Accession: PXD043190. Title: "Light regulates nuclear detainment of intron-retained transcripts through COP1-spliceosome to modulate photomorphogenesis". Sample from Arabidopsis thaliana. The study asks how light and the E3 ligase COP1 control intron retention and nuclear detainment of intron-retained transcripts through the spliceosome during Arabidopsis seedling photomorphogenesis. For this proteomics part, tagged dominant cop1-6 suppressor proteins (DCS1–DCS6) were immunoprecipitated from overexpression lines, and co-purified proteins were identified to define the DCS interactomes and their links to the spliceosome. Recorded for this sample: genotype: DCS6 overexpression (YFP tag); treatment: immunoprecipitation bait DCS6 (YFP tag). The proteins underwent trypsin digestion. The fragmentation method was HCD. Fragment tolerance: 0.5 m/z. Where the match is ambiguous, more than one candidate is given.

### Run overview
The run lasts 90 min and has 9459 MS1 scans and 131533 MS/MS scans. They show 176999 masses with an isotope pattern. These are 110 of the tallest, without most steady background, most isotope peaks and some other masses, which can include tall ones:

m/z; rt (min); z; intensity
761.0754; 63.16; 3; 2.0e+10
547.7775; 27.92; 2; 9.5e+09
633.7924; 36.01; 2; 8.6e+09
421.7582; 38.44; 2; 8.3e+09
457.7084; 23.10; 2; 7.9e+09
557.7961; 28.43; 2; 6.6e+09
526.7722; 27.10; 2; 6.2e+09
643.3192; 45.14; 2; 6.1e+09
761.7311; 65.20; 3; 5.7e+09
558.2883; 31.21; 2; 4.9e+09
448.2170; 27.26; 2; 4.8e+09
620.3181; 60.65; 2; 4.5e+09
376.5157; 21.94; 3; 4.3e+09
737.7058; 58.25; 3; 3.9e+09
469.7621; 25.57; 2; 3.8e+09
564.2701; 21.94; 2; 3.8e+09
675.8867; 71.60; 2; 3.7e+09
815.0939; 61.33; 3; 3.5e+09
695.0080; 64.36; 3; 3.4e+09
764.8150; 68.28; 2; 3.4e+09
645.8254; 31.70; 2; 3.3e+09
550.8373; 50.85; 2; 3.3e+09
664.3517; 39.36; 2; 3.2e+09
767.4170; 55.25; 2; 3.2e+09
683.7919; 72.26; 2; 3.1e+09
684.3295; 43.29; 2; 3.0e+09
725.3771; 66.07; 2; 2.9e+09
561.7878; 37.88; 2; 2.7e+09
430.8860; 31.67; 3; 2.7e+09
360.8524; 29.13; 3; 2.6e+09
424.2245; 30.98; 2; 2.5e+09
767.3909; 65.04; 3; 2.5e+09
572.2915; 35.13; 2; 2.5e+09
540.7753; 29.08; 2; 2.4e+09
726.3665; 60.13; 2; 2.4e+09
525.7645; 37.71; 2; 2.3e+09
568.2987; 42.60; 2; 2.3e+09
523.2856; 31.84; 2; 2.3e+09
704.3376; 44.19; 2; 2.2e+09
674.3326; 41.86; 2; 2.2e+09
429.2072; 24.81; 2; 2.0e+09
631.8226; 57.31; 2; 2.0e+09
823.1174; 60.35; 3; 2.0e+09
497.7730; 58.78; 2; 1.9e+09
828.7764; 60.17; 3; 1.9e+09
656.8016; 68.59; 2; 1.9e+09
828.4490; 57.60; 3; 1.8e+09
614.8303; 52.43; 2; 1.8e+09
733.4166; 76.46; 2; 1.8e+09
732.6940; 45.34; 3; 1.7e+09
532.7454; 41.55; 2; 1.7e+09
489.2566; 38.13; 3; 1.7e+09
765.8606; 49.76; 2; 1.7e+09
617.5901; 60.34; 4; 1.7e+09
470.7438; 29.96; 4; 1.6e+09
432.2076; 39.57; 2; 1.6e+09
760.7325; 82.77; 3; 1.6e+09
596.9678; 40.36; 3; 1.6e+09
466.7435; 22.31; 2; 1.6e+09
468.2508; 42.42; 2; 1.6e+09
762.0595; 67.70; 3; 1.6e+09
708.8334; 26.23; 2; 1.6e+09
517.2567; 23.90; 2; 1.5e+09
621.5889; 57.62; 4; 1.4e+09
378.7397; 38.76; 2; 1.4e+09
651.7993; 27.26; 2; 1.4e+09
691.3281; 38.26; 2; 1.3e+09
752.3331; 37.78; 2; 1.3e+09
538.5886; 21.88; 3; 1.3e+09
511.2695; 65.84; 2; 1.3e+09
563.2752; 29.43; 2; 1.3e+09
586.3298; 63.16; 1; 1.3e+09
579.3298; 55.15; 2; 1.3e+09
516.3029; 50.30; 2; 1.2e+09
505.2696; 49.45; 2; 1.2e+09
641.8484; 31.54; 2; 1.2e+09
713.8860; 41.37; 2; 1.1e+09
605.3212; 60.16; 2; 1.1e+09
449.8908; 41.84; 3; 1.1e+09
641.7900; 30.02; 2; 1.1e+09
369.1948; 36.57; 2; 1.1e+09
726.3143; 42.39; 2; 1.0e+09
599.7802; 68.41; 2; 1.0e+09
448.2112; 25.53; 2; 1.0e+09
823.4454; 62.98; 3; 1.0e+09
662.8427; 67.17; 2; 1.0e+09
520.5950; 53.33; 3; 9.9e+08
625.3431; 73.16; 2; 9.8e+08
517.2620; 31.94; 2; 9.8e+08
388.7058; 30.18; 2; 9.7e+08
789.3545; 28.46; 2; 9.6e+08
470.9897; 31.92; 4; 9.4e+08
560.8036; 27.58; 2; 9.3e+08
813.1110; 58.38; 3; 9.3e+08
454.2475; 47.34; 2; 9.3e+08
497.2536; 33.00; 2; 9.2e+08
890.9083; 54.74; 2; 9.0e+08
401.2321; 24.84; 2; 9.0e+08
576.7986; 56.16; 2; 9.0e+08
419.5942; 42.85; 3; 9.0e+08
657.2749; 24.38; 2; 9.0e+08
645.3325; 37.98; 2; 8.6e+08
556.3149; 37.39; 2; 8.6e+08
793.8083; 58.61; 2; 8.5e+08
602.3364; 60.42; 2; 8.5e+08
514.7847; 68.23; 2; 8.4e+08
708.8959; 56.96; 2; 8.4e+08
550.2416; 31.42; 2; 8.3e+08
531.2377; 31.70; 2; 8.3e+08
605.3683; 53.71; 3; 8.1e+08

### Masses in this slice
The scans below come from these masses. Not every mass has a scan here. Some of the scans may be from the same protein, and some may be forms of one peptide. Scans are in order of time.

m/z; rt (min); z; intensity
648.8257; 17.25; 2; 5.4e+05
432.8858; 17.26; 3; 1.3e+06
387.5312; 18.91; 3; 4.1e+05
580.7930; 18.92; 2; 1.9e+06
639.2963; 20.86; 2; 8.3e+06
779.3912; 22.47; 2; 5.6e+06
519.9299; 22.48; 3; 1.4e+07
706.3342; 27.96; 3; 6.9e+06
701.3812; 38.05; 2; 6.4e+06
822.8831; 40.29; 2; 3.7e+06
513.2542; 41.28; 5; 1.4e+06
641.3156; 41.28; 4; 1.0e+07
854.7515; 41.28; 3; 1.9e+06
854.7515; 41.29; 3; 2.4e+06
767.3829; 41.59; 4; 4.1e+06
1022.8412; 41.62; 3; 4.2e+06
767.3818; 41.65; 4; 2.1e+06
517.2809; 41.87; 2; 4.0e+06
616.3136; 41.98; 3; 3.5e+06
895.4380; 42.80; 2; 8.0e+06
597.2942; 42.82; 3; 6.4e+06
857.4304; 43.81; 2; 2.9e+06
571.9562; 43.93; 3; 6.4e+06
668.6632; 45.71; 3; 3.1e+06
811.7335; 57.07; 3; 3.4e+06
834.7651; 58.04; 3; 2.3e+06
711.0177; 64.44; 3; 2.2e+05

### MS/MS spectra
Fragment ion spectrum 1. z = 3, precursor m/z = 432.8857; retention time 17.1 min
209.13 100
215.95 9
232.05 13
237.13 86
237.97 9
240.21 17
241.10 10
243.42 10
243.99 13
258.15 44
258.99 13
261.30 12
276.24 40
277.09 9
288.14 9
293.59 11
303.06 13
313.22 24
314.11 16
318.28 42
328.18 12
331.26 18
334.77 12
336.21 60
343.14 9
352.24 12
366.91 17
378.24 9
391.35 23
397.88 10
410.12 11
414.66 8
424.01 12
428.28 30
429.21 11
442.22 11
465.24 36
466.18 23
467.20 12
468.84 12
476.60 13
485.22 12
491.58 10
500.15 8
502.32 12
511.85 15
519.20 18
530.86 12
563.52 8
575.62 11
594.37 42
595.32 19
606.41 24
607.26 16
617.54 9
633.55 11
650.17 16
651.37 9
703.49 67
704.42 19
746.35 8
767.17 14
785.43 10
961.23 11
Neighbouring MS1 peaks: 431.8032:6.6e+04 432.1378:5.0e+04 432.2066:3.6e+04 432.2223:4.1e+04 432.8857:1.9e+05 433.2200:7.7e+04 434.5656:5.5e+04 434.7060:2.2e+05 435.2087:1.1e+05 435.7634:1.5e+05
Best match: HVVEEPSKDEK
Match confidence: 99%
Protein: Neurofilament protein-like protein (At3g05900, F4J9K9)
Fragment annotation: 276.24 y2 +EK, 391.35 y3 +D, 519.20 y4 +K, 606.41 y5 +S, 703.49 y6 +P, 352.24 y6²⁺, 530.86 y9²⁺ +VEE, 237.13 b2 +HV, 336.21 b3 +V, 465.24 b4 +E, 594.37 b5 +E, 318.28 b3-H2O, 209.13 a2, 502.32 y4-NH3 or b9-H2O²⁺, 595.32 b5 iso1, 704.42 y6 iso1

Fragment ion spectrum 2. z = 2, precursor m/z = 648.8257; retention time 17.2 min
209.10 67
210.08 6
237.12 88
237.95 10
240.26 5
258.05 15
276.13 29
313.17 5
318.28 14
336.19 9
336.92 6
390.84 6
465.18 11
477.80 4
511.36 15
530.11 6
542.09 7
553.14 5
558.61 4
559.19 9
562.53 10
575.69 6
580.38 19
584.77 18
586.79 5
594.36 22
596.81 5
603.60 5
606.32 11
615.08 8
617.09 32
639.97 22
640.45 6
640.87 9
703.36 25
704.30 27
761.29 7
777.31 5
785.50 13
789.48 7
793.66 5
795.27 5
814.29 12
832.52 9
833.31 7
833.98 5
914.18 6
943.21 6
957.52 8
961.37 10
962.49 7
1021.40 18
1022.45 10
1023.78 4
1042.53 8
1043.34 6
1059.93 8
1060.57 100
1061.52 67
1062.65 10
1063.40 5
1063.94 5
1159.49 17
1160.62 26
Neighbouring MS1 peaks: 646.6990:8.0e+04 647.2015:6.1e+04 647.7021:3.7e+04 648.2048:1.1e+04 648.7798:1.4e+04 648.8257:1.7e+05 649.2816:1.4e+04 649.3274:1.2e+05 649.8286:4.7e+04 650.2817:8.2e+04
Same neutral mass as scan 1, in a different charge state and at about the same time. The peaks in common include that scan's b2, b3, b4, b5, y2, y5 and y6.
Best match: HVVEEPSKDEK
Match confidence: 99%
Protein: Neurofilament protein-like protein (At3g05900, F4J9K9)
Fragment annotation: 276.13 y2 +EK, 606.32 y5 +SKD, 703.36 y6 +P, 832.52 y7 +E, 961.37 y8 +E, 1060.57 y9 +V, 1159.49 y10 +V, 580.38 y10²⁺, 237.12 b2 +HV, 336.19 b3 +V, 465.18 b4 +E, 594.36 b5 +E, 1021.40 b9, 511.36 b9²⁺, 258.05 y2-H2O, 814.29 y7-H2O, 1042.53 y9-H2O, 318.28 b3-H2O, 761.29 b7-NH3, 209.10 a2, 639.97 p-H2O²⁺, 962.49 y8 iso1, 1022.45 b9 iso1, 1043.34 y9-H2O iso1, 1061.52 y9 iso1

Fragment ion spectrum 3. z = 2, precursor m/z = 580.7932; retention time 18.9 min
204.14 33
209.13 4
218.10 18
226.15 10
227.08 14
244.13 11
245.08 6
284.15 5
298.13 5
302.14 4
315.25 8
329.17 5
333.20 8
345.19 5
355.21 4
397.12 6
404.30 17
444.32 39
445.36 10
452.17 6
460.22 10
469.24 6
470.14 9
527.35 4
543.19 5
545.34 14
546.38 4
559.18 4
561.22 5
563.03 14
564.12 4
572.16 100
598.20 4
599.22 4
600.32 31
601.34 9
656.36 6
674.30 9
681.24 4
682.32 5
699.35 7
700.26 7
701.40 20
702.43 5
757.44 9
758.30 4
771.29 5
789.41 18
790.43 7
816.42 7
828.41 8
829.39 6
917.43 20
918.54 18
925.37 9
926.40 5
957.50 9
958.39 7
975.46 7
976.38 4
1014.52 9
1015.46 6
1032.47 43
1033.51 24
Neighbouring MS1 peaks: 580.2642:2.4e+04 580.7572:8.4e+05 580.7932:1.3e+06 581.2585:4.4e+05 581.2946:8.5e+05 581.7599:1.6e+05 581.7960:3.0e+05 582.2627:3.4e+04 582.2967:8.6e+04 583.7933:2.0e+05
Best match: KDTDTPVAEGK
Match confidence: 99%
Protein: Neurofilament protein-like protein (At3g05900, F4J9K9)
Fragment annotation: 204.14 y2 +GK, 333.20 y3 +E, 404.30 y4 +A, 600.32 y6 +PV, 701.40 y7 +T, 816.42 y8 +D, 917.43 y9 +T, 1032.47 y10 +D, 244.13 b2 +KD, 345.19 b3 +T, 460.22 b4 +D, 561.22 b5 +T, 757.44 b7 +PV, 828.41 b8 +A, 957.50 b9 +E, 1014.52 b10 +G, 315.25 y3-H2O, 226.15 b2-H2O, 227.08 b2-NH3, 543.19 b5-H2O, 572.16 p-H2O²⁺, 601.34 y6 iso1, 702.43 y7 iso1, 758.30 b7 iso1, 958.39 b9 iso1, 1033.51 y10 iso1

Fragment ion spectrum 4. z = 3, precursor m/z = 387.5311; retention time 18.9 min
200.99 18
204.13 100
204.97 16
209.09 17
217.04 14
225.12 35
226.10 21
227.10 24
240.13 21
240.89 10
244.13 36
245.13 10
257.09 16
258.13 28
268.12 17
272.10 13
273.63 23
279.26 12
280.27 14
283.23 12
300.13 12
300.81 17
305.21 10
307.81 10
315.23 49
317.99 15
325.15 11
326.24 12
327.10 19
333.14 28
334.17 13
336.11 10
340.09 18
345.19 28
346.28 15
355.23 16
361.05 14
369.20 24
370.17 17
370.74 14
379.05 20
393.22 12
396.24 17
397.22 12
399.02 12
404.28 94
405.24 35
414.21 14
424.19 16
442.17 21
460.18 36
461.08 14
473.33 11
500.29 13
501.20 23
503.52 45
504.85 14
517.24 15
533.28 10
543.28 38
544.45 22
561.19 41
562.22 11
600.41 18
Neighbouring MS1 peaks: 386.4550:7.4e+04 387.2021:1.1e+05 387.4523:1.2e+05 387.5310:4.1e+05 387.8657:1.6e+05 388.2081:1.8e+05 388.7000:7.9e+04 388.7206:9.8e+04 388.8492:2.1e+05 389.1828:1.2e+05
The same neutral mass as scan 3, in a different charge state and at about the same time. The peaks in common include scan 3's b2, b3, b4, b5, y2, y3, y4 and y6.
Best match: KDTDTPVAEGK
Match confidence: 99%
Protein: Neurofilament protein-like protein (At3g05900, F4J9K9)
Fragment annotation: 204.13 y2 +GK, 333.14 y3 +E, 404.28 y4 +A, 600.41 y6 +PV, 300.81 y6²⁺, 244.13 b2 +KD, 345.19 b3 +T, 460.18 b4 +D, 561.19 b5 +T, 227.10 b2-NH3, 442.17 b4-H2O, 405.24 y4 iso1, 461.08 b4 iso1, 562.22 b5 iso1

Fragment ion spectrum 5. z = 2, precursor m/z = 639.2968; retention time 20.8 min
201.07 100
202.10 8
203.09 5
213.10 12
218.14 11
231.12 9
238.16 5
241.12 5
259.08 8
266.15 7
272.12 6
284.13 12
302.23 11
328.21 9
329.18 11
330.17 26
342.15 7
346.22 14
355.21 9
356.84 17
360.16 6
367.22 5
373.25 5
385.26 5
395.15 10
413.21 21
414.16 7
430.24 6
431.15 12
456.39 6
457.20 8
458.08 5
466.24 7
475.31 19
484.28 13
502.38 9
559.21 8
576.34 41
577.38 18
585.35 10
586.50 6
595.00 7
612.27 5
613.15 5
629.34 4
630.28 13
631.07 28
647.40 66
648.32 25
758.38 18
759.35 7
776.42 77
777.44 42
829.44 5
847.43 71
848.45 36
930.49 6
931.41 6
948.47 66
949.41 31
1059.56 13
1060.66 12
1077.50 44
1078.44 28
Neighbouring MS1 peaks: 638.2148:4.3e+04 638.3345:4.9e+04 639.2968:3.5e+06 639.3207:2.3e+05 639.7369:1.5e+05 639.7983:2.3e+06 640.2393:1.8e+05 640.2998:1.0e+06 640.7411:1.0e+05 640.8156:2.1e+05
Best match: AEETAEATEQAK
Match confidence: 99%
Protein: Neurofilament protein-like protein (At3g05900, F4J9K9)
Fragment annotation: 218.14 y2 +AK, 346.22 y3 +Q, 475.31 y4 +E, 576.34 y5 +T, 647.40 y6 +A, 776.42 y7 +E, 847.43 y8 +A, 948.47 y9 +T, 1077.50 y10 +E, 201.07 b2 +AE, 330.17 b3 +E, 431.15 b4 +T, 502.38 b5 +A, 328.21 y3-H2O, 329.18 y3-NH3, 457.20 y4-H2O, 559.21 y5-NH3, 629.34 y6-H2O, 758.38 y7-H2O, 829.44 y8-H2O, 930.49 y9-H2O, 931.41 y9-NH3, 1059.56 y10-H2O, 413.21 b4-H2O, 484.28 b5-H2O, 302.23 a3, 577.38 y5 iso1, 648.32 y6 iso1, 777.44 y7 iso1, 848.45 y8 iso1, 949.41 y9 iso1, 1078.44 y10 iso1

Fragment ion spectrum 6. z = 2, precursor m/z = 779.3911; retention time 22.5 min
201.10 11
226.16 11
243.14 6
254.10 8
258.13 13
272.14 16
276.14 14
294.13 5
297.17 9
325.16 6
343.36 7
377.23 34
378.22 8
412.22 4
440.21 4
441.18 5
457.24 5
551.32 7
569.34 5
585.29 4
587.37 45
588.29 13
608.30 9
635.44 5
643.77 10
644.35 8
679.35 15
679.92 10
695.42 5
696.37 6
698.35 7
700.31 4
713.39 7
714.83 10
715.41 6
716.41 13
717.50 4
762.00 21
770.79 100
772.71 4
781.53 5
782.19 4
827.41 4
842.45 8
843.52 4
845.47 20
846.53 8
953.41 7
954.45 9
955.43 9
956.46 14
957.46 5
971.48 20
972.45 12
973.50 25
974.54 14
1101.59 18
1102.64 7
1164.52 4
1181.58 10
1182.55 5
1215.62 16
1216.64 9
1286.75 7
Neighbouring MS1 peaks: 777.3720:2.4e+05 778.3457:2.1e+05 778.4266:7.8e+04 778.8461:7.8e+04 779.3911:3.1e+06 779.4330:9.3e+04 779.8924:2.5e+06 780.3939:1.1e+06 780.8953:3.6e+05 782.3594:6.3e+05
Best match: EAAANKQEEPITEK
Match confidence: 99%
Protein: Neurofilament protein-like protein (At3g05900, F4J9K9)
Fragment annotation: 276.14 y2 +EK, 377.23 y3 +T, 587.37 y5 +PI, 716.41 y6 +E, 845.47 y7 +E, 973.50 y8 +Q, 1101.59 y9 +K, 551.32 y9²⁺, 1215.62 y10 +N, 608.30 y10²⁺, 1286.75 y11 +A, 643.77 y11²⁺, 679.35 y12²⁺ +A, 714.83 y13²⁺ +A, 201.10 b2 +EA, 272.14 b3 +A, 457.24 b5 +AN, 585.29 b6 +K, 713.39 b7 +Q, 842.45 b8 +E, 971.48 b9 +E, 1181.58 b11 +PI, 258.13 y2-H2O, 569.34 y5-H2O, 698.35 y6-H2O, 827.41 y7-H2O, 956.46 y8-NH3, 254.10 b3-H2O, 325.16 b4-H2O, 440.21 b5-NH3, 695.42 b7-H2O, 696.37 b7-NH3, 953.41 b9-H2O, 954.45 b9-NH3, 1164.52 b11-NH3, 770.79 p-H2O²⁺, 378.22 y3 iso1, 588.29 y5 iso1, 717.50 y6 iso1, 843.52 b8 iso1, 846.53 y7 iso1, 957.46 y8-NH3 iso1, 972.45 b9 iso1, 974.54 y8 iso1, 1102.64 y9 iso1, 1182.55 b11 iso1, 1216.64 y10 iso1

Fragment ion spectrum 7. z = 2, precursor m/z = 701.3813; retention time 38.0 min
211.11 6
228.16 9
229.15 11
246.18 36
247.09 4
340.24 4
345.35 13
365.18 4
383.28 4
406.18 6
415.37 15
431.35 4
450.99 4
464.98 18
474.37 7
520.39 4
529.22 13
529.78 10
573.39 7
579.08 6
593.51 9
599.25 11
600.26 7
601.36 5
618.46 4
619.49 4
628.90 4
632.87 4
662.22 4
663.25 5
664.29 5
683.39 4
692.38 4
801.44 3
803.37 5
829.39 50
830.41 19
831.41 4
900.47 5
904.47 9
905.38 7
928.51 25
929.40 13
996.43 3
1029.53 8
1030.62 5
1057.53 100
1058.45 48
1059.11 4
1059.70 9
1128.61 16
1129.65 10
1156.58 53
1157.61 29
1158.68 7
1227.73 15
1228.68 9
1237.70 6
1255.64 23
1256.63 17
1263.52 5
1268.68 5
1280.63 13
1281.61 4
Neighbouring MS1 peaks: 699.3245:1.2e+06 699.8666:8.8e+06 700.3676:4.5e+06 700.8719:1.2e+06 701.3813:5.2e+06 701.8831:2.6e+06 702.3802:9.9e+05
Best match: ARELETEVEVVK
Match confidence: 99%
Protein: Neurofilament protein-like protein (At3g05900, F4J9K9)
Fragment annotation: 246.18 y2 +VK, 345.35 y3 +V, 474.37 y4 +E, 573.39 y5 +V, 803.37 y7 +TE, 228.16 b2 +AR, 599.25 b5 +ELE, 829.39 b7 +TE, 415.37 b7²⁺, 928.51 b8 +V, 464.98 b8²⁺, 1057.53 b9 +E, 529.22 b9²⁺, 1156.58 b10 +V, 1255.64 b11 +V, 229.15 y2-NH3, 211.11 b2-NH3, 340.24 b3-NH3, 683.39 b6-NH3, 1237.70 b11-H2O, 801.44 a7, 900.47 a8, 1029.53 a9, 1128.61 a10, 692.38 p-H2O²⁺, 830.41 b7 iso1, 929.40 b8 iso1, 1058.45 b9 iso1, 1256.63 b11 iso1

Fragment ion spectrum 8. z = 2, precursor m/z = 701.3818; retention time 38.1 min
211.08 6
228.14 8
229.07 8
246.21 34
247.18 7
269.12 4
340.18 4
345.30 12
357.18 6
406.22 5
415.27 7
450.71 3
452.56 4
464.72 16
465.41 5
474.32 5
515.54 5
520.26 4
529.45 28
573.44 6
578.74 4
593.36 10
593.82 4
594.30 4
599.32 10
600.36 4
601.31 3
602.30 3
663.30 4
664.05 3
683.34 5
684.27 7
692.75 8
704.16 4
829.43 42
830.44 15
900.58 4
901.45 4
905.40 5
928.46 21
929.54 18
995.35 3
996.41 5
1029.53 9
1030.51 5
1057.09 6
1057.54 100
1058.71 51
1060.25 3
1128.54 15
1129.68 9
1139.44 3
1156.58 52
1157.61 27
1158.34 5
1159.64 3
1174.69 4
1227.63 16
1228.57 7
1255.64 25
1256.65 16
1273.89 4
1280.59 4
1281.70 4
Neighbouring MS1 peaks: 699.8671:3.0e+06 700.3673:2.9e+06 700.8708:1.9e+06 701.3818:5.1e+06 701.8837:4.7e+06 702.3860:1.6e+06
Same precursor as scan 7 and at about the same time. Shared peaks include that scan's b9, b9²⁺, b10, b11, y2, y3, y4 and y5.
Best match: ARELETEVEVVK
Match confidence: 99%
Protein: Neurofilament protein-like protein (At3g05900, F4J9K9)
Fragment annotation: 246.21 y2 +VK, 345.30 y3 +V, 474.32 y4 +E, 573.44 y5 +V, 1174.69 y10, 357.18 b3 +ARE, 599.32 b5 +LE, 829.43 b7 +TE, 928.46 b8 +V, 464.72 b8²⁺, 1057.54 b9 +E, 529.45 b9²⁺, 1156.58 b10 +V, 1255.64 b11 +V, 211.08 b2-NH3, 340.18 b3-NH3, 683.34 b6-NH3, 1029.53 a9, 1128.54 a10, 1227.63 a11, 600.36 b5 iso1, 830.44 b7 iso1, 1058.71 b9 iso1, 1256.65 b11 iso1

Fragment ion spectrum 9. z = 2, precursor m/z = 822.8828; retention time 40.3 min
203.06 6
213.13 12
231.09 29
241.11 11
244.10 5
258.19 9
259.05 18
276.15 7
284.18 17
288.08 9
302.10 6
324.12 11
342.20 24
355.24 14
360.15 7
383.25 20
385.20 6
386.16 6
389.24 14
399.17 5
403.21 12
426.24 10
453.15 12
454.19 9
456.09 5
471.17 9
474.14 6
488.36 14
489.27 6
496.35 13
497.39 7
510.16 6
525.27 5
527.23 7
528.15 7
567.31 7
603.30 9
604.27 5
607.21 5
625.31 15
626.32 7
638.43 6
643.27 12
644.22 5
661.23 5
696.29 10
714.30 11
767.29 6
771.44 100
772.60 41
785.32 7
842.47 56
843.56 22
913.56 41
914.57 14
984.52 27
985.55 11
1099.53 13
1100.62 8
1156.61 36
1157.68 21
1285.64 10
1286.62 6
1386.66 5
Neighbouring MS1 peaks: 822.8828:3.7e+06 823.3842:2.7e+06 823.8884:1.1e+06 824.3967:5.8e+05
Best match: EETEGDAAAPADVIEK
Match confidence: 99%
Protein: Neurofilament protein-like protein (At3g05900, F4J9K9)
Fragment annotation: 276.15 y2 +EK, 389.24 y3 +I, 488.36 y4 +V, 603.30 y5 +D, 771.44 y7 +PA, 842.47 y8 +A, 913.56 y9 +A, 984.52 y10 +A, 1099.53 y11 +D, 1156.61 y12 +G, 1285.64 y13 +E, 1386.66 y14 +T, 259.05 b2 +EE, 360.15 b3 +T, 661.23 b6 +EGD, 258.19 y2-H2O, 241.11 b2-H2O, 342.20 b3-H2O, 471.17 b4-H2O, 528.15 b5-H2O, 643.27 b6-H2O, 714.30 b7-H2O, 785.32 b8-H2O, 231.09 a2, 772.60 y7 iso1, 843.56 y8 iso1, 914.57 y9 iso1, 985.55 y10 iso1, 1100.62 y11 iso1, 1157.68 y12 iso1, 1286.62 y13 iso1

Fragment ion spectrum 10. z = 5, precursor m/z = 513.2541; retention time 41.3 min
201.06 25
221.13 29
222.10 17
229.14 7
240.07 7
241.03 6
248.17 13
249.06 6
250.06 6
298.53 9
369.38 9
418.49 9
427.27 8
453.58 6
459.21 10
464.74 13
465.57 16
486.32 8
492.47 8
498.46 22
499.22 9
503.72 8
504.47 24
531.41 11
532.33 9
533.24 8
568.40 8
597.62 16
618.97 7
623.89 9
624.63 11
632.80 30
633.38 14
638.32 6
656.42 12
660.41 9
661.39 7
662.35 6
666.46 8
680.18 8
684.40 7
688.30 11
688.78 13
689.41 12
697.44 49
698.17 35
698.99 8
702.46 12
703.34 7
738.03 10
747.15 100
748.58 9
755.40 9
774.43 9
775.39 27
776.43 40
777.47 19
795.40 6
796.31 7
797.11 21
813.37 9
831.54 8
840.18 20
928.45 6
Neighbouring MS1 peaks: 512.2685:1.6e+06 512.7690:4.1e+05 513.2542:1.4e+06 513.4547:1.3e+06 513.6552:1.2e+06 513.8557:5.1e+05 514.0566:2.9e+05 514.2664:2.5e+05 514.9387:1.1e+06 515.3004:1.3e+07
Best match: AEEKPTVESVVEEETKDREETK
Match confidence: 99%
Protein: Neurofilament protein-like protein (At3g05900, F4J9K9)
Fragment annotation: 248.17 y2 +TK, 453.58 y7²⁺, 568.40 y9²⁺ +ET, 632.80 y10²⁺ +E, 697.44 y11²⁺ +E, 465.57 y11³⁺, 747.15 y12²⁺ +V, 498.46 y12³⁺, 796.31 y13²⁺ +V, 840.18 y14²⁺ +S, 201.06 b2 +AE, 656.42 b6, 755.40 b7 +V, 486.32 b9²⁺ +ES, 638.32 b6-H2O

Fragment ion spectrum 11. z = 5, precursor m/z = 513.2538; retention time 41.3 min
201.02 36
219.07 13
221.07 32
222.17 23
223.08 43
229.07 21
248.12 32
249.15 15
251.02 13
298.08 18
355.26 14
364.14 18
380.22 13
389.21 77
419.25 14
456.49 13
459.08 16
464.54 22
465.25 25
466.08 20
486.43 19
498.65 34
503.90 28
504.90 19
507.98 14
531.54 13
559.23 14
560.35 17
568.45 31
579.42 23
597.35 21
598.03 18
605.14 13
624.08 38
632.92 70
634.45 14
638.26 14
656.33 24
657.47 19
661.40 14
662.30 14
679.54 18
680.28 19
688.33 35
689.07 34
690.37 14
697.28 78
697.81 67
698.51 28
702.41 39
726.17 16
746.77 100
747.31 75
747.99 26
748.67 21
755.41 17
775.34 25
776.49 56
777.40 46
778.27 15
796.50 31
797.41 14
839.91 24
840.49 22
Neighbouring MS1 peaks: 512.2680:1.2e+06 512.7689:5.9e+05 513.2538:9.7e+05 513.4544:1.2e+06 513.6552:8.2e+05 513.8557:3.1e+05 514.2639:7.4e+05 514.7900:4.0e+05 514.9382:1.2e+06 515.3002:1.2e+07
Same precursor as scan 10 and at about the same time. Shared peaks include that scan's b9²⁺, y2, y9²⁺, y10²⁺, y11²⁺, y12²⁺, y13²⁺ and y14²⁺.
Best match: AEEKPTVESVVEEETKDREETK
Match confidence: 99%
Protein: Neurofilament protein-like protein (At3g05900, F4J9K9)
Fragment annotation: 248.12 y2 +TK, 662.30 y5 +REE, 389.21 y6²⁺ +D, 503.90 y8²⁺ +TK, 568.45 y9²⁺ +E, 632.92 y10²⁺ +E, 697.28 y11²⁺ +E, 746.77 y12²⁺ +V, 796.50 y13²⁺ +V, 839.91 y14²⁺ +S, 702.41 y18³⁺, 201.02 b2 +AE, 656.33 b6, 755.41 b7 +V, 486.43 b9²⁺ +ES, 638.26 b6-H2O

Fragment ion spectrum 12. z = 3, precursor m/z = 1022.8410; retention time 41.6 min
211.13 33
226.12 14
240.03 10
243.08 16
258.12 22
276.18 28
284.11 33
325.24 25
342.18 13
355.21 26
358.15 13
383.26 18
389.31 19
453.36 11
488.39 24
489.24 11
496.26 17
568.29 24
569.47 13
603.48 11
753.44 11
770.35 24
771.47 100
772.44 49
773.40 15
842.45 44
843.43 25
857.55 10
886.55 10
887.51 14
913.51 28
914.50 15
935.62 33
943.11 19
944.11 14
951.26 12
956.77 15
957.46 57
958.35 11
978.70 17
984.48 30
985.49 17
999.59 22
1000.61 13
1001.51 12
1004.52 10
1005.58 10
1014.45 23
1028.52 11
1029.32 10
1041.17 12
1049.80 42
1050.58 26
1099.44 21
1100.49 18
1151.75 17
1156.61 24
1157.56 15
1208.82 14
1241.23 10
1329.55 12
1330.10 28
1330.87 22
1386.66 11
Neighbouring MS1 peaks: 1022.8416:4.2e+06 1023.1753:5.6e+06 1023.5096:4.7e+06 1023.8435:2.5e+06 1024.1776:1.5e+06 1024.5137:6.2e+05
Against scan 9, this peptide measures about 1421.75 Da heavier. Recurring here: that scan's y4, y5, y7, y8, y9, y11, y12 and y14.
Best match: VVPINQDSDTKPKEETEGDAAAPADVIEK
Match confidence: 99%
Protein: Neurofilament protein-like protein (At3g05900, F4J9K9)
Fragment annotation: 276.18 y2 +EK, 389.31 y3 +I, 488.39 y4 +V, 603.48 y5 +D, 771.47 y7 +PA, 842.45 y8 +A, 913.51 y9 +A, 1099.44 y11 +DA, 1156.61 y12 +G, 1386.66 y14 +TE, 935.62 y18²⁺, 999.59 y19²⁺ +K, 1049.80 y20²⁺ +T, 1208.82 y23²⁺ +DSD, 1330.10 y25²⁺ +NQ, 258.12 y2-H2O, 753.44 y7-H2O, 1041.17 y20-H2O²⁺, 984.48 y10 or b18²⁺, 489.24 y4 iso1, 772.44 y7 iso1, 843.43 y8 iso1, 914.50 y9 iso1, 1100.49 y11 iso1, 1157.56 y12 iso1

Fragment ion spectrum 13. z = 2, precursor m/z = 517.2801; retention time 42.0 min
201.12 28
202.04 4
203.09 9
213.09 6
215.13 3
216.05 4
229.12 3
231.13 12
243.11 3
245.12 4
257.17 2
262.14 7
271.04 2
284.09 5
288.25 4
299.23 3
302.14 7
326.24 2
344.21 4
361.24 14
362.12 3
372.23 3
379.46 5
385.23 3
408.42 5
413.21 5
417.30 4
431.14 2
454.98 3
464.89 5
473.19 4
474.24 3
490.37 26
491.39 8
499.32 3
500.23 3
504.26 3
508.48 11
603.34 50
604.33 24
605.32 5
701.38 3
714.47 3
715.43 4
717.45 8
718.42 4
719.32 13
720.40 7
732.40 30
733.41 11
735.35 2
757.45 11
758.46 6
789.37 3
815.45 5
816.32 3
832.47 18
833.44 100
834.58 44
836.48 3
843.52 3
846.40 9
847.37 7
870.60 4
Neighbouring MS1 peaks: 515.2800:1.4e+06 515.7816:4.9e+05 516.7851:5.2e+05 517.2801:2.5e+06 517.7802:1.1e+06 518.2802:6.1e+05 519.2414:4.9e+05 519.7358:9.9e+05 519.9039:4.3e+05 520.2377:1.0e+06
Best match: SLTELEVSR
Match confidence: 99%
Protein: hypothetical protein (AT9943_LOCUS11431, A0A7G2EML3)
Fragment annotation: 262.14 y2 +SR, 361.24 y3 +V, 490.37 y4 +E, 603.34 y5 +L, 732.40 y6 +E, 833.44 y7 +T, 201.12 b2 +SL, 302.14 b3 +T, 431.14 b4 +E, 245.12 y2-NH3, 344.21 y3-NH3, 473.19 y4-NH3, 714.47 y6-H2O, 815.45 y7-H2O, 284.09 b3-H2O, 413.21 b4-H2O, 508.48 p-H2O²⁺, 362.12 y3 iso1, 491.39 y4 iso1, 604.33 y5 iso1, 733.41 y6 iso1, 834.58 y7 iso1

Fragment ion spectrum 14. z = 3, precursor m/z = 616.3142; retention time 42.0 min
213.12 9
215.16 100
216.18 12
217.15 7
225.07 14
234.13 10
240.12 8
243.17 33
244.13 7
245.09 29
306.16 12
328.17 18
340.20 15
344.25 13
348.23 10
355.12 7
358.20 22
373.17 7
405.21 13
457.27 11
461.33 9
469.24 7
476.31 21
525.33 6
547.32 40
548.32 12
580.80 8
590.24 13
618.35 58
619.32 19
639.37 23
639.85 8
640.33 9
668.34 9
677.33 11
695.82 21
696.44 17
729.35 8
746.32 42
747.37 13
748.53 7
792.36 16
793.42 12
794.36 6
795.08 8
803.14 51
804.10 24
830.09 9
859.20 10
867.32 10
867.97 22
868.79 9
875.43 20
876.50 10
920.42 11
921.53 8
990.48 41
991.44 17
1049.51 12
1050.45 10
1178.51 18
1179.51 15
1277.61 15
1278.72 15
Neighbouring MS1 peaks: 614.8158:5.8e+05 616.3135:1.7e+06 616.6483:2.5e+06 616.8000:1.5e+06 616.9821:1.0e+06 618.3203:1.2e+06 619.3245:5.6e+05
Best match: LEDVIVEEKDSEINSK
Match confidence: 99%
Protein: Neurofilament protein-like protein (At3g05900, F4J9K9)
Fragment annotation: 234.13 y2 +SK, 348.23 y3 +N, 461.33 y4 +I, 677.33 y6 +SE, 792.36 y7 +D, 920.42 y8 +K, 1049.51 y9 +E, 525.33 y9²⁺, 1178.51 y10 +E, 1277.61 y11 +V, 639.37 y11²⁺, 695.82 y12²⁺ +I, 803.14 y14²⁺ +DV, 867.32 y15²⁺ +E, 243.17 b2 +LE, 358.20 b3 +D, 457.27 b4 +V, 580.80 y10-H2O²⁺, 225.07 b2-H2O, 340.20 b3-H2O, 215.16 a2, 590.24 y5 or y10²⁺, 921.53 y8 iso1, 1050.45 y9 iso1, 1179.51 y10 iso1

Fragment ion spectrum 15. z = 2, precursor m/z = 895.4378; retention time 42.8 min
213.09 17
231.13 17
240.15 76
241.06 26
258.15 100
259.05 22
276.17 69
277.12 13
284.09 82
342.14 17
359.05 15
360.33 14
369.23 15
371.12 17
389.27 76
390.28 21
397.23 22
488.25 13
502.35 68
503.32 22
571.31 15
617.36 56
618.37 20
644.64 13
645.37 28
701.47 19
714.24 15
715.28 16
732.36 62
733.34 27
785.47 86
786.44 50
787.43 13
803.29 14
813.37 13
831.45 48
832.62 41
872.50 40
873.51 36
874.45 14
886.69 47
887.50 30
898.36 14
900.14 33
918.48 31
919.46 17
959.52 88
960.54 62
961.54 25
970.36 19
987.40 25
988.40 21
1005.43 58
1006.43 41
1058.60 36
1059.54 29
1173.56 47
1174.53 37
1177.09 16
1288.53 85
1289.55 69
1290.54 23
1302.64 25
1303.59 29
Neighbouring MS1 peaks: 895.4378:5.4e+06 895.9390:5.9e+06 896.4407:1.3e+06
Best match: KETEEDVSSPADIIEK
Match confidence: 99%
Protein: Neurofilament protein-like protein (At3g05900, F4J9K9)
Fragment annotation: 276.17 y2 +EK, 389.27 y3 +I, 502.35 y4 +I, 617.36 y5 +D, 785.47 y7 +PA, 872.50 y8 +S, 959.52 y9 +S, 1058.60 y10 +V, 1302.64 y12 +ED, 258.15 b2 +KE, 488.25 b4 +TE, 732.36 b6 +ED, 918.48 b8 +VS, 1005.43 b9 +S, 1288.53 b12 +PAD, 701.47 b13²⁺ +I, 240.15 b2-H2O, 342.14 b3-NH3, 714.24 b6-H2O, 715.28 b6-NH3, 813.37 b7-H2O, 987.40 b9-H2O, 831.45 b7 or y15²⁺, 1173.56 y11 or b11, 886.69 p-H2O²⁺, 390.28 y3 iso1, 503.32 y4 iso1, 618.37 y5 iso1, 733.34 b6 iso1, 786.44 y7 iso1, 919.46 b8 iso1, 960.54 y9 iso1, 1006.43 b9 iso1, 1059.54 y10 iso1, 1289.55 b12 iso1

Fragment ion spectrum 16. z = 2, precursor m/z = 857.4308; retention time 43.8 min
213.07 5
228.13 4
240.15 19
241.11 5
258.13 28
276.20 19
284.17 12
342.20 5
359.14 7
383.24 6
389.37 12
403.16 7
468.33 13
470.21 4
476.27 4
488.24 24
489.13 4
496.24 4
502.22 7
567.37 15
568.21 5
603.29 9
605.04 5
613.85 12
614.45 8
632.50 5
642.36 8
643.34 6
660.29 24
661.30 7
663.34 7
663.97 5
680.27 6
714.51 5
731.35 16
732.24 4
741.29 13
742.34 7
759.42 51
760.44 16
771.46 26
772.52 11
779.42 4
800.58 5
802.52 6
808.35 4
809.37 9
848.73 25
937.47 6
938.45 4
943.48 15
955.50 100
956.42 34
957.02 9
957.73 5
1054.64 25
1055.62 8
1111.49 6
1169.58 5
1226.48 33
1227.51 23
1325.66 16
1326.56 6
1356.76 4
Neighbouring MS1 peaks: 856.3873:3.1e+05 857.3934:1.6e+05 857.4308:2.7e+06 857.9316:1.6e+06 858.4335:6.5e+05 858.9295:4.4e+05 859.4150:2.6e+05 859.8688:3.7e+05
Best match: KETEGDVPSPADVIEK
Match confidence: 99%
Protein: Neurofilament protein-like protein (At3g05900, F4J9K9)
Fragment annotation: 276.20 y2 +EK, 389.37 y3 +I, 603.29 y5 +DV, 771.46 y7 +PA, 955.50 y9 +PS, 1054.64 y10 +V, 1169.58 y11 +D, 258.13 b2 +KE, 359.14 b3 +T, 660.29 b6 +EGD, 759.42 b7 +V, 943.48 b9 +PS, 1111.49 b11 +PA, 1325.66 b13 +DV, 663.34 b13²⁺, 937.47 y9-H2O, 240.15 b2-H2O, 342.20 b3-NH3, 470.21 b4-H2O, 642.36 b6-H2O, 741.29 b7-H2O, 731.35 a7, 488.24 b4 or y4, 613.85 y12²⁺ or b12²⁺, 1226.48 b12 or y12, 848.73 p-H2O²⁺, 661.30 b6 iso1, 760.44 b7 iso1, 772.52 y7 iso1, 956.42 y9 iso1, 1055.62 y10 iso1, 1326.56 b13 iso1

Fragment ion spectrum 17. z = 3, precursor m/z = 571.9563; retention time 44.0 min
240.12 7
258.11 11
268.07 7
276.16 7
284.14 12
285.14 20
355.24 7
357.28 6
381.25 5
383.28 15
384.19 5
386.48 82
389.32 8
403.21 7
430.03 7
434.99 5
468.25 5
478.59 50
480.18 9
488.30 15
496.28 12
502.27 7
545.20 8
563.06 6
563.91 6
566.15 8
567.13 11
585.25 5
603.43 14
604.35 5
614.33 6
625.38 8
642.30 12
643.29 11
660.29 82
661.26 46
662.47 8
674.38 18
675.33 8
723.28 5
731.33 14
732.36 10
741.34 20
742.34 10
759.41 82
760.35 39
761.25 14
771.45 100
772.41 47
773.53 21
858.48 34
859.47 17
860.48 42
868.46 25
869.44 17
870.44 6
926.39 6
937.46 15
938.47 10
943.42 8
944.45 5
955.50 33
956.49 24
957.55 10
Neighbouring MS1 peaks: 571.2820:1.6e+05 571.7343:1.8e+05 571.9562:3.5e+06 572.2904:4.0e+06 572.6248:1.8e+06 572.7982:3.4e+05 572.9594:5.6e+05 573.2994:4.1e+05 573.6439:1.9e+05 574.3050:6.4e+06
The same neutral mass as scan 16, at another charge and at about the same time. Recurring here: that scan's b6, b7, b9, y2, y3, y5, y7 and y9.
Best match: KETEGDVPSPADVIEK
Match confidence: 99%
Protein: Neurofilament protein-like protein (At3g05900, F4J9K9)
Fragment annotation: 276.16 y2 +EK, 389.32 y3 +I, 603.43 y5 +DV, 674.38 y6 +A, 771.45 y7 +P, 386.48 y7²⁺, 858.48 y8 +S, 955.50 y9 +P, 478.59 y9²⁺, 545.20 b5, 660.29 b6 +D, 759.41 b7 +V, 943.42 b9 +PS, 240.12 b2-H2O, 642.30 b6-H2O, 741.34 b7-H2O, 926.39 b9-NH3, 731.33 a7, 258.11 b2 or y2-H2O, 488.30 y4 or b4, 604.35 y5 iso1, 661.26 b6 iso1, 675.33 y6 iso1, 760.35 b7 iso1, 772.41 y7 iso1, 859.47 y8 iso1, 944.45 b9 iso1, 956.49 y9 iso1

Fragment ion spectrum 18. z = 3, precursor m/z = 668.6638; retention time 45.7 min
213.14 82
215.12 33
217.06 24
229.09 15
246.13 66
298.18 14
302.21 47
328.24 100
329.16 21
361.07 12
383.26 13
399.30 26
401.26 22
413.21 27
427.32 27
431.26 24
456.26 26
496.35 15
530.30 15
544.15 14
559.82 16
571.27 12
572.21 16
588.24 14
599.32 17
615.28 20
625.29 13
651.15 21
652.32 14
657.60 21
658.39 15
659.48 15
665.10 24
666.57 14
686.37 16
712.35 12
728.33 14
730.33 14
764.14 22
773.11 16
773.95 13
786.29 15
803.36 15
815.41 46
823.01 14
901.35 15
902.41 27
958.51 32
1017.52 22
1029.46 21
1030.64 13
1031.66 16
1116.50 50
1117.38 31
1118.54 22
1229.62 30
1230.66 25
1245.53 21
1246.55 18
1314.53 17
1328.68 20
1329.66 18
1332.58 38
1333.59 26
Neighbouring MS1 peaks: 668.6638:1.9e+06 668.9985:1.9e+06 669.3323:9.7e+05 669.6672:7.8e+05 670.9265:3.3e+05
Best match: IVDVSESAGDKQVESVDVQ
Match confidence: 99%
Protein: Neurofilament protein-like protein (At3g05900, F4J9K9)
Fragment annotation: 246.13 y2 +VQ, 361.07 y3 +D, 1031.66 y9, 213.14 b2 +IV, 328.24 b3 +D, 427.32 b4 +V, 730.33 b7 +SES, 1229.62 b12, 615.28 b12²⁺, 1328.68 b13 +V, 665.10 b13²⁺, 773.11 b15²⁺ +ES, 229.09 y2-NH3, 530.30 y5-NH3, 496.35 b5-H2O, 712.35 b7-H2O, 764.14 b15-H2O²⁺, 399.30 a4, 1230.66 b12 iso1, 1329.66 b13 iso1

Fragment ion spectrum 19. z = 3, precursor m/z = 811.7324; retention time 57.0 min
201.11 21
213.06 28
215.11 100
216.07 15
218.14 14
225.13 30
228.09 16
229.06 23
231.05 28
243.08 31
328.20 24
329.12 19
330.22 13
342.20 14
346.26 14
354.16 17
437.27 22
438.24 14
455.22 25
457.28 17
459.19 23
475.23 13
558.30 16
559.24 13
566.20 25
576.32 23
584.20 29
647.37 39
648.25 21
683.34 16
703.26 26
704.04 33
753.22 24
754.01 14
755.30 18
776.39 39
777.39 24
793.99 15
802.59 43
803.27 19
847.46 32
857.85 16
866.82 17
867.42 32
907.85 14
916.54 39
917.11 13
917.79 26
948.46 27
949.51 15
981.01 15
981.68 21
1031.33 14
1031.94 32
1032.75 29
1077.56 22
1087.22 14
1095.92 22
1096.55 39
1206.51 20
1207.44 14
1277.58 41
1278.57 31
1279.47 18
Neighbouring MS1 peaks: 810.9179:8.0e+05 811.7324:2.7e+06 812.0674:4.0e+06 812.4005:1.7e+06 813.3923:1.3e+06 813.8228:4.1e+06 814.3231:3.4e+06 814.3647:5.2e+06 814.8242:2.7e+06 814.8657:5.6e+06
Against scan 5, this peptide measures about 1155.60 Da heavier. Recurring here: scan 5's y3, y4, y5, y6, y7, y8, y9 and y10.
Best match: ELETEVEVVKAEETAEATEQAK
Match confidence: 99%
Protein: Neurofilament protein-like protein (At3g05900, F4J9K9)
Fragment annotation: 218.14 y2 +AK, 346.26 y3 +Q, 475.23 y4 +E, 576.32 y5 +T, 647.37 y6 +A, 776.39 y7 +E, 847.46 y8 +A, 948.46 y9 +T, 1077.56 y10 +E, 1206.51 y11 +E, 1277.58 y12 +A, 703.26 y13²⁺ +K, 753.22 y14²⁺ +V, 802.59 y15²⁺ +V, 867.42 y16²⁺ +E, 916.54 y17²⁺ +V, 981.01 y18²⁺ +E, 1031.94 y19²⁺ +T, 1095.92 y20²⁺ +E, 243.08 b2 +EL, 201.11 y2-NH3, 328.20 y3-H2O, 457.28 y4-H2O, 558.30 y5-H2O, 1087.22 y20-H2O²⁺, 225.13 b2-H2O, 354.16 b3-H2O, 455.22 b4-H2O, 584.20 b5-H2O, 683.34 b6-H2O, 215.11 a2, 648.25 y6 iso1, 777.39 y7 iso1, 949.51 y9 iso1, 1207.44 y11 iso1, 1278.57 y12 iso1

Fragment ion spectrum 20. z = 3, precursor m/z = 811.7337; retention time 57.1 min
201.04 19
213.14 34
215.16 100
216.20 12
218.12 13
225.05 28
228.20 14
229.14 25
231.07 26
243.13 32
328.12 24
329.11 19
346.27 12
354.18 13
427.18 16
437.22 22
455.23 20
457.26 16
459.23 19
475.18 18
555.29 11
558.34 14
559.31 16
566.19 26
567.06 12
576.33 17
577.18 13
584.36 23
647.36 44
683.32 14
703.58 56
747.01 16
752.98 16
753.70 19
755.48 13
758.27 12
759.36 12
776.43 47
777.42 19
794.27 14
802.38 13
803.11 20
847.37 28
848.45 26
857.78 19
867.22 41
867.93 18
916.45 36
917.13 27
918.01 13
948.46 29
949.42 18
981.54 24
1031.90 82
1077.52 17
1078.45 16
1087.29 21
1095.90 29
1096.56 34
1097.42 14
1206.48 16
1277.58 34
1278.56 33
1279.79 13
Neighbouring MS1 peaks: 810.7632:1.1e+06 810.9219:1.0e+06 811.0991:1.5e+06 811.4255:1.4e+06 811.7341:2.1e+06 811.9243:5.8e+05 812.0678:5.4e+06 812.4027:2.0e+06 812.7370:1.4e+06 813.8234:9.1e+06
The same precursor as scan 19 and at about the same time. The peaks in common include scan 19's y11, y12, y13²⁺, y14²⁺, y16²⁺, y17²⁺, y19²⁺ and y20²⁺.
Best match: ELETEVEVVKAEETAEATEQAK
Match confidence: 99%
Protein: Neurofilament protein-like protein (At3g05900, F4J9K9)
Fragment annotation: 218.12 y2 +AK, 346.27 y3 +Q, 475.18 y4 +E, 576.33 y5 +T, 647.36 y6 +A, 776.43 y7 +E, 847.37 y8 +A, 948.46 y9 +T, 1077.52 y10 +E, 1206.48 y11 +E, 1277.58 y12 +A, 703.58 y13²⁺ +K, 752.98 y14²⁺ +V, 867.22 y16²⁺ +EV, 916.45 y17²⁺ +V, 1031.90 y19²⁺ +TE, 1095.90 y20²⁺ +E, 243.13 b2 +EL, 457.26 y4-H2O, 558.34 y5-H2O, 559.31 y5-NH3, 225.05 b2-H2O, 354.18 b3-H2O, 455.23 b4-H2O, 683.32 b6-H2O, 215.16 a2, 802.38 y15²⁺ or a7, 777.42 y7 iso1, 949.42 y9 iso1, 1278.56 y12 iso1

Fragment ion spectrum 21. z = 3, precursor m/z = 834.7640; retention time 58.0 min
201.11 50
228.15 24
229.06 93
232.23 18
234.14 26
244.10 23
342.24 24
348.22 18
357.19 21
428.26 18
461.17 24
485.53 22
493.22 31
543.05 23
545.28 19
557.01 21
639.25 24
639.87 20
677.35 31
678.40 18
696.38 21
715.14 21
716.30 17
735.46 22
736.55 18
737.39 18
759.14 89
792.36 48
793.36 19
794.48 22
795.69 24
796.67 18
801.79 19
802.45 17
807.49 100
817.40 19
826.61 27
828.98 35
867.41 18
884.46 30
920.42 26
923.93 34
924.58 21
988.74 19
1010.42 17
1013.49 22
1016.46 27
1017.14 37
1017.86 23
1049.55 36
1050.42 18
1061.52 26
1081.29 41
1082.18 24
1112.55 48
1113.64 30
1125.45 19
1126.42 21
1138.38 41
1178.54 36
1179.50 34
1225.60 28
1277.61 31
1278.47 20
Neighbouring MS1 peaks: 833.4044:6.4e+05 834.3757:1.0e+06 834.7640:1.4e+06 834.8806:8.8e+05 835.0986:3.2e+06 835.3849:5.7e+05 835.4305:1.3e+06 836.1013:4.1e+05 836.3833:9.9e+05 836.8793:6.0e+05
Relative to scan 14, the neutral mass is about 655.35 Da heavier. Recurring here: scan 14's y4, y6, y7, y8, y9, y10, y11 and y15²⁺. Shifted by that mass: scan 14's b3 to 1013.49 (b9 here), b4 to 1112.55 (b10 here).
Best match: VELEGKLEDVIVEEKDSEINSK
Match confidence: 99%
Protein: Neurofilament protein-like protein (At3g05900, F4J9K9)
Fragment annotation: 234.14 y2 +SK, 348.22 y3 +N, 461.17 y4 +I, 677.35 y6 +SE, 792.36 y7 +D, 920.42 y8 +K, 1049.55 y9 +E, 1178.54 y10 +E, 1277.61 y11 +V, 867.41 y15²⁺, 923.93 y16²⁺ +L, 1016.46 y18²⁺ +GK, 1081.29 y19²⁺ +E, 759.14 y20³⁺ +L, 801.79 y21³⁺ +E, 229.06 b2 +VE, 342.24 b3 +L, 1013.49 b9, 1112.55 b10 +V, 557.01 b10²⁺, 1225.60 b11 +I, 201.11 a2, 639.25 y11²⁺ or b6-NH3, 828.98 p-H2O³⁺, 678.40 y6 iso1, 793.36 y7 iso1, 1050.42 y9 iso1, 1113.64 b10 iso1, 1179.50 y10 iso1, 1278.47 y11 iso1

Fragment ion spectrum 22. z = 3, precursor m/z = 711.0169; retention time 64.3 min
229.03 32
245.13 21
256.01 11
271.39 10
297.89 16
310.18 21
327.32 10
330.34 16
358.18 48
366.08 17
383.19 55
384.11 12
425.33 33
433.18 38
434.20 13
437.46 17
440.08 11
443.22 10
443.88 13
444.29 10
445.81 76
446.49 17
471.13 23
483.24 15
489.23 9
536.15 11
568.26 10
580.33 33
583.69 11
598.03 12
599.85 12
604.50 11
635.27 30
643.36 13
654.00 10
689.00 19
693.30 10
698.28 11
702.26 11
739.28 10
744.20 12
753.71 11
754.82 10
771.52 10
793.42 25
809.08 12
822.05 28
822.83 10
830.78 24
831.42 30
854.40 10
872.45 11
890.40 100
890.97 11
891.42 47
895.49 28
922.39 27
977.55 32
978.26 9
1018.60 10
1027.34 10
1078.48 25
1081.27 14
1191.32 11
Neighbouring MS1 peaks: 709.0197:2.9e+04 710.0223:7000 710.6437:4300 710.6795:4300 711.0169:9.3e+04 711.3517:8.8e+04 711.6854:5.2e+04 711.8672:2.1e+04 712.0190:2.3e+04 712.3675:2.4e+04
Best match: LDELPGLDSLTSPGTSDGQTK
Match confidence: 99%
Protein: hypothetical protein (AT9943_LOCUS11431, A0A7G2EML3)
Fragment annotation: 433.18 y4, 635.27 y6 +SD, 793.42 y8 +GT, 890.40 y9 +P, 445.81 y9²⁺, 977.55 y10 +S, 489.23 y10²⁺, 1078.48 y11 +T, 753.71 y15²⁺, 830.78 y17²⁺ +PG, 229.03 b2 +LD, 358.18 b3 +E, 471.13 b4 +L, 568.26 b5 +P, 698.28 b14²⁺, 922.39 b9-H2O, 443.22 a4, 434.20 y4 iso1

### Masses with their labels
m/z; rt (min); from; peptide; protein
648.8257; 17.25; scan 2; HVVEEPSKDEK; Neurofilament protein-like protein (F4J9K9)
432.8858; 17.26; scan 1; HVVEEPSKDEK; Neurofilament protein-like protein (F4J9K9)
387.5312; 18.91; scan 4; KDTDTPVAEGK; Neurofilament protein-like protein (F4J9K9)
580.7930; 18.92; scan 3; KDTDTPVAEGK; Neurofilament protein-like protein (F4J9K9)
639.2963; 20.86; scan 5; AEETAEATEQAK; Neurofilament protein-like protein (F4J9K9)
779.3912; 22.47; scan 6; EAAANKQEEPITEK; Neurofilament protein-like protein (F4J9K9)
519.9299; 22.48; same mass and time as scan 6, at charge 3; EAAANKQEEPITEK; Neurofilament protein-like protein (F4J9K9)
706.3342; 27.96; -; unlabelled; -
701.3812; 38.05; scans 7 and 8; ARELETEVEVVK; Neurofilament protein-like protein (F4J9K9)
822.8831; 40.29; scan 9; EETEGDAAAPADVIEK; Neurofilament protein-like protein (F4J9K9)
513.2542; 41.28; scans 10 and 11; AEEKPTVESVVEEETKDREETK; Neurofilament protein-like protein (F4J9K9)
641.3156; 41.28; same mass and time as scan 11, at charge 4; AEEKPTVESVVEEETKDREETK; Neurofilament protein-like protein (F4J9K9)
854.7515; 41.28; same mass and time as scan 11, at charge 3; AEEKPTVESVVEEETKDREETK; Neurofilament protein-like protein (F4J9K9)
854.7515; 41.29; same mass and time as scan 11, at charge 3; AEEKPTVESVVEEETKDREETK; Neurofilament protein-like protein (F4J9K9)
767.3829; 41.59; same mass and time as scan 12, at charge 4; VVPINQDSDTKPKEETEGDAAAPADVIEK; Neurofilament protein-like protein (F4J9K9)
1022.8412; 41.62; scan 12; VVPINQDSDTKPKEETEGDAAAPADVIEK; Neurofilament protein-like protein (F4J9K9)
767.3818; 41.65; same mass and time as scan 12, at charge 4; VVPINQDSDTKPKEETEGDAAAPADVIEK; Neurofilament protein-like protein (F4J9K9)
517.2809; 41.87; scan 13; SLTELEVSR; hypothetical protein (A0A7G2EML3)
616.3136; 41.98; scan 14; LEDVIVEEKDSEINSK; Neurofilament protein-like protein (F4J9K9)
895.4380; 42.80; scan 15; KETEEDVSSPADIIEK; Neurofilament protein-like protein (F4J9K9)
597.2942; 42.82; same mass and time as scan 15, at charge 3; KETEEDVSSPADIIEK; Neurofilament protein-like protein (F4J9K9)
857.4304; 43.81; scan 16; KETEGDVPSPADVIEK; Neurofilament protein-like protein (F4J9K9)
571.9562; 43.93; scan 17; KETEGDVPSPADVIEK; Neurofilament protein-like protein (F4J9K9)
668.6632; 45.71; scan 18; IVDVSESAGDKQVESVDVQ; Neurofilament protein-like protein (F4J9K9)
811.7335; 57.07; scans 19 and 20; ELETEVEVVKAEETAEATEQAK; Neurofilament protein-like protein (F4J9K9)
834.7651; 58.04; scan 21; VELEGKLEDVIVEEKDSEINSK; Neurofilament protein-like protein (F4J9K9)
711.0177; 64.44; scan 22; LDELPGLDSLTSPGTSDGQTK; hypothetical protein (A0A7G2EML3)

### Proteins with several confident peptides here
- Scans 1, 2, 3, 4, 5, 6, 7, 8, 9, 10, 11, 12, 14, 15, 16, 17, 18, 19, 20 and 21: 14 peptides of Neurofilament protein-like protein (At3g05900, F4J9K9). These scans cover residues 179-219, 258-303, 377-405, 448-463, 470-480, 506-521, 560-570 and 586-599 of its 673 residues.
- Scans 13 and 22: 2 peptides of hypothetical protein (AT9943_LOCUS11431, A0A7G2EML3). These scans cover residues 357-377 and 553-561 of its 788 residues.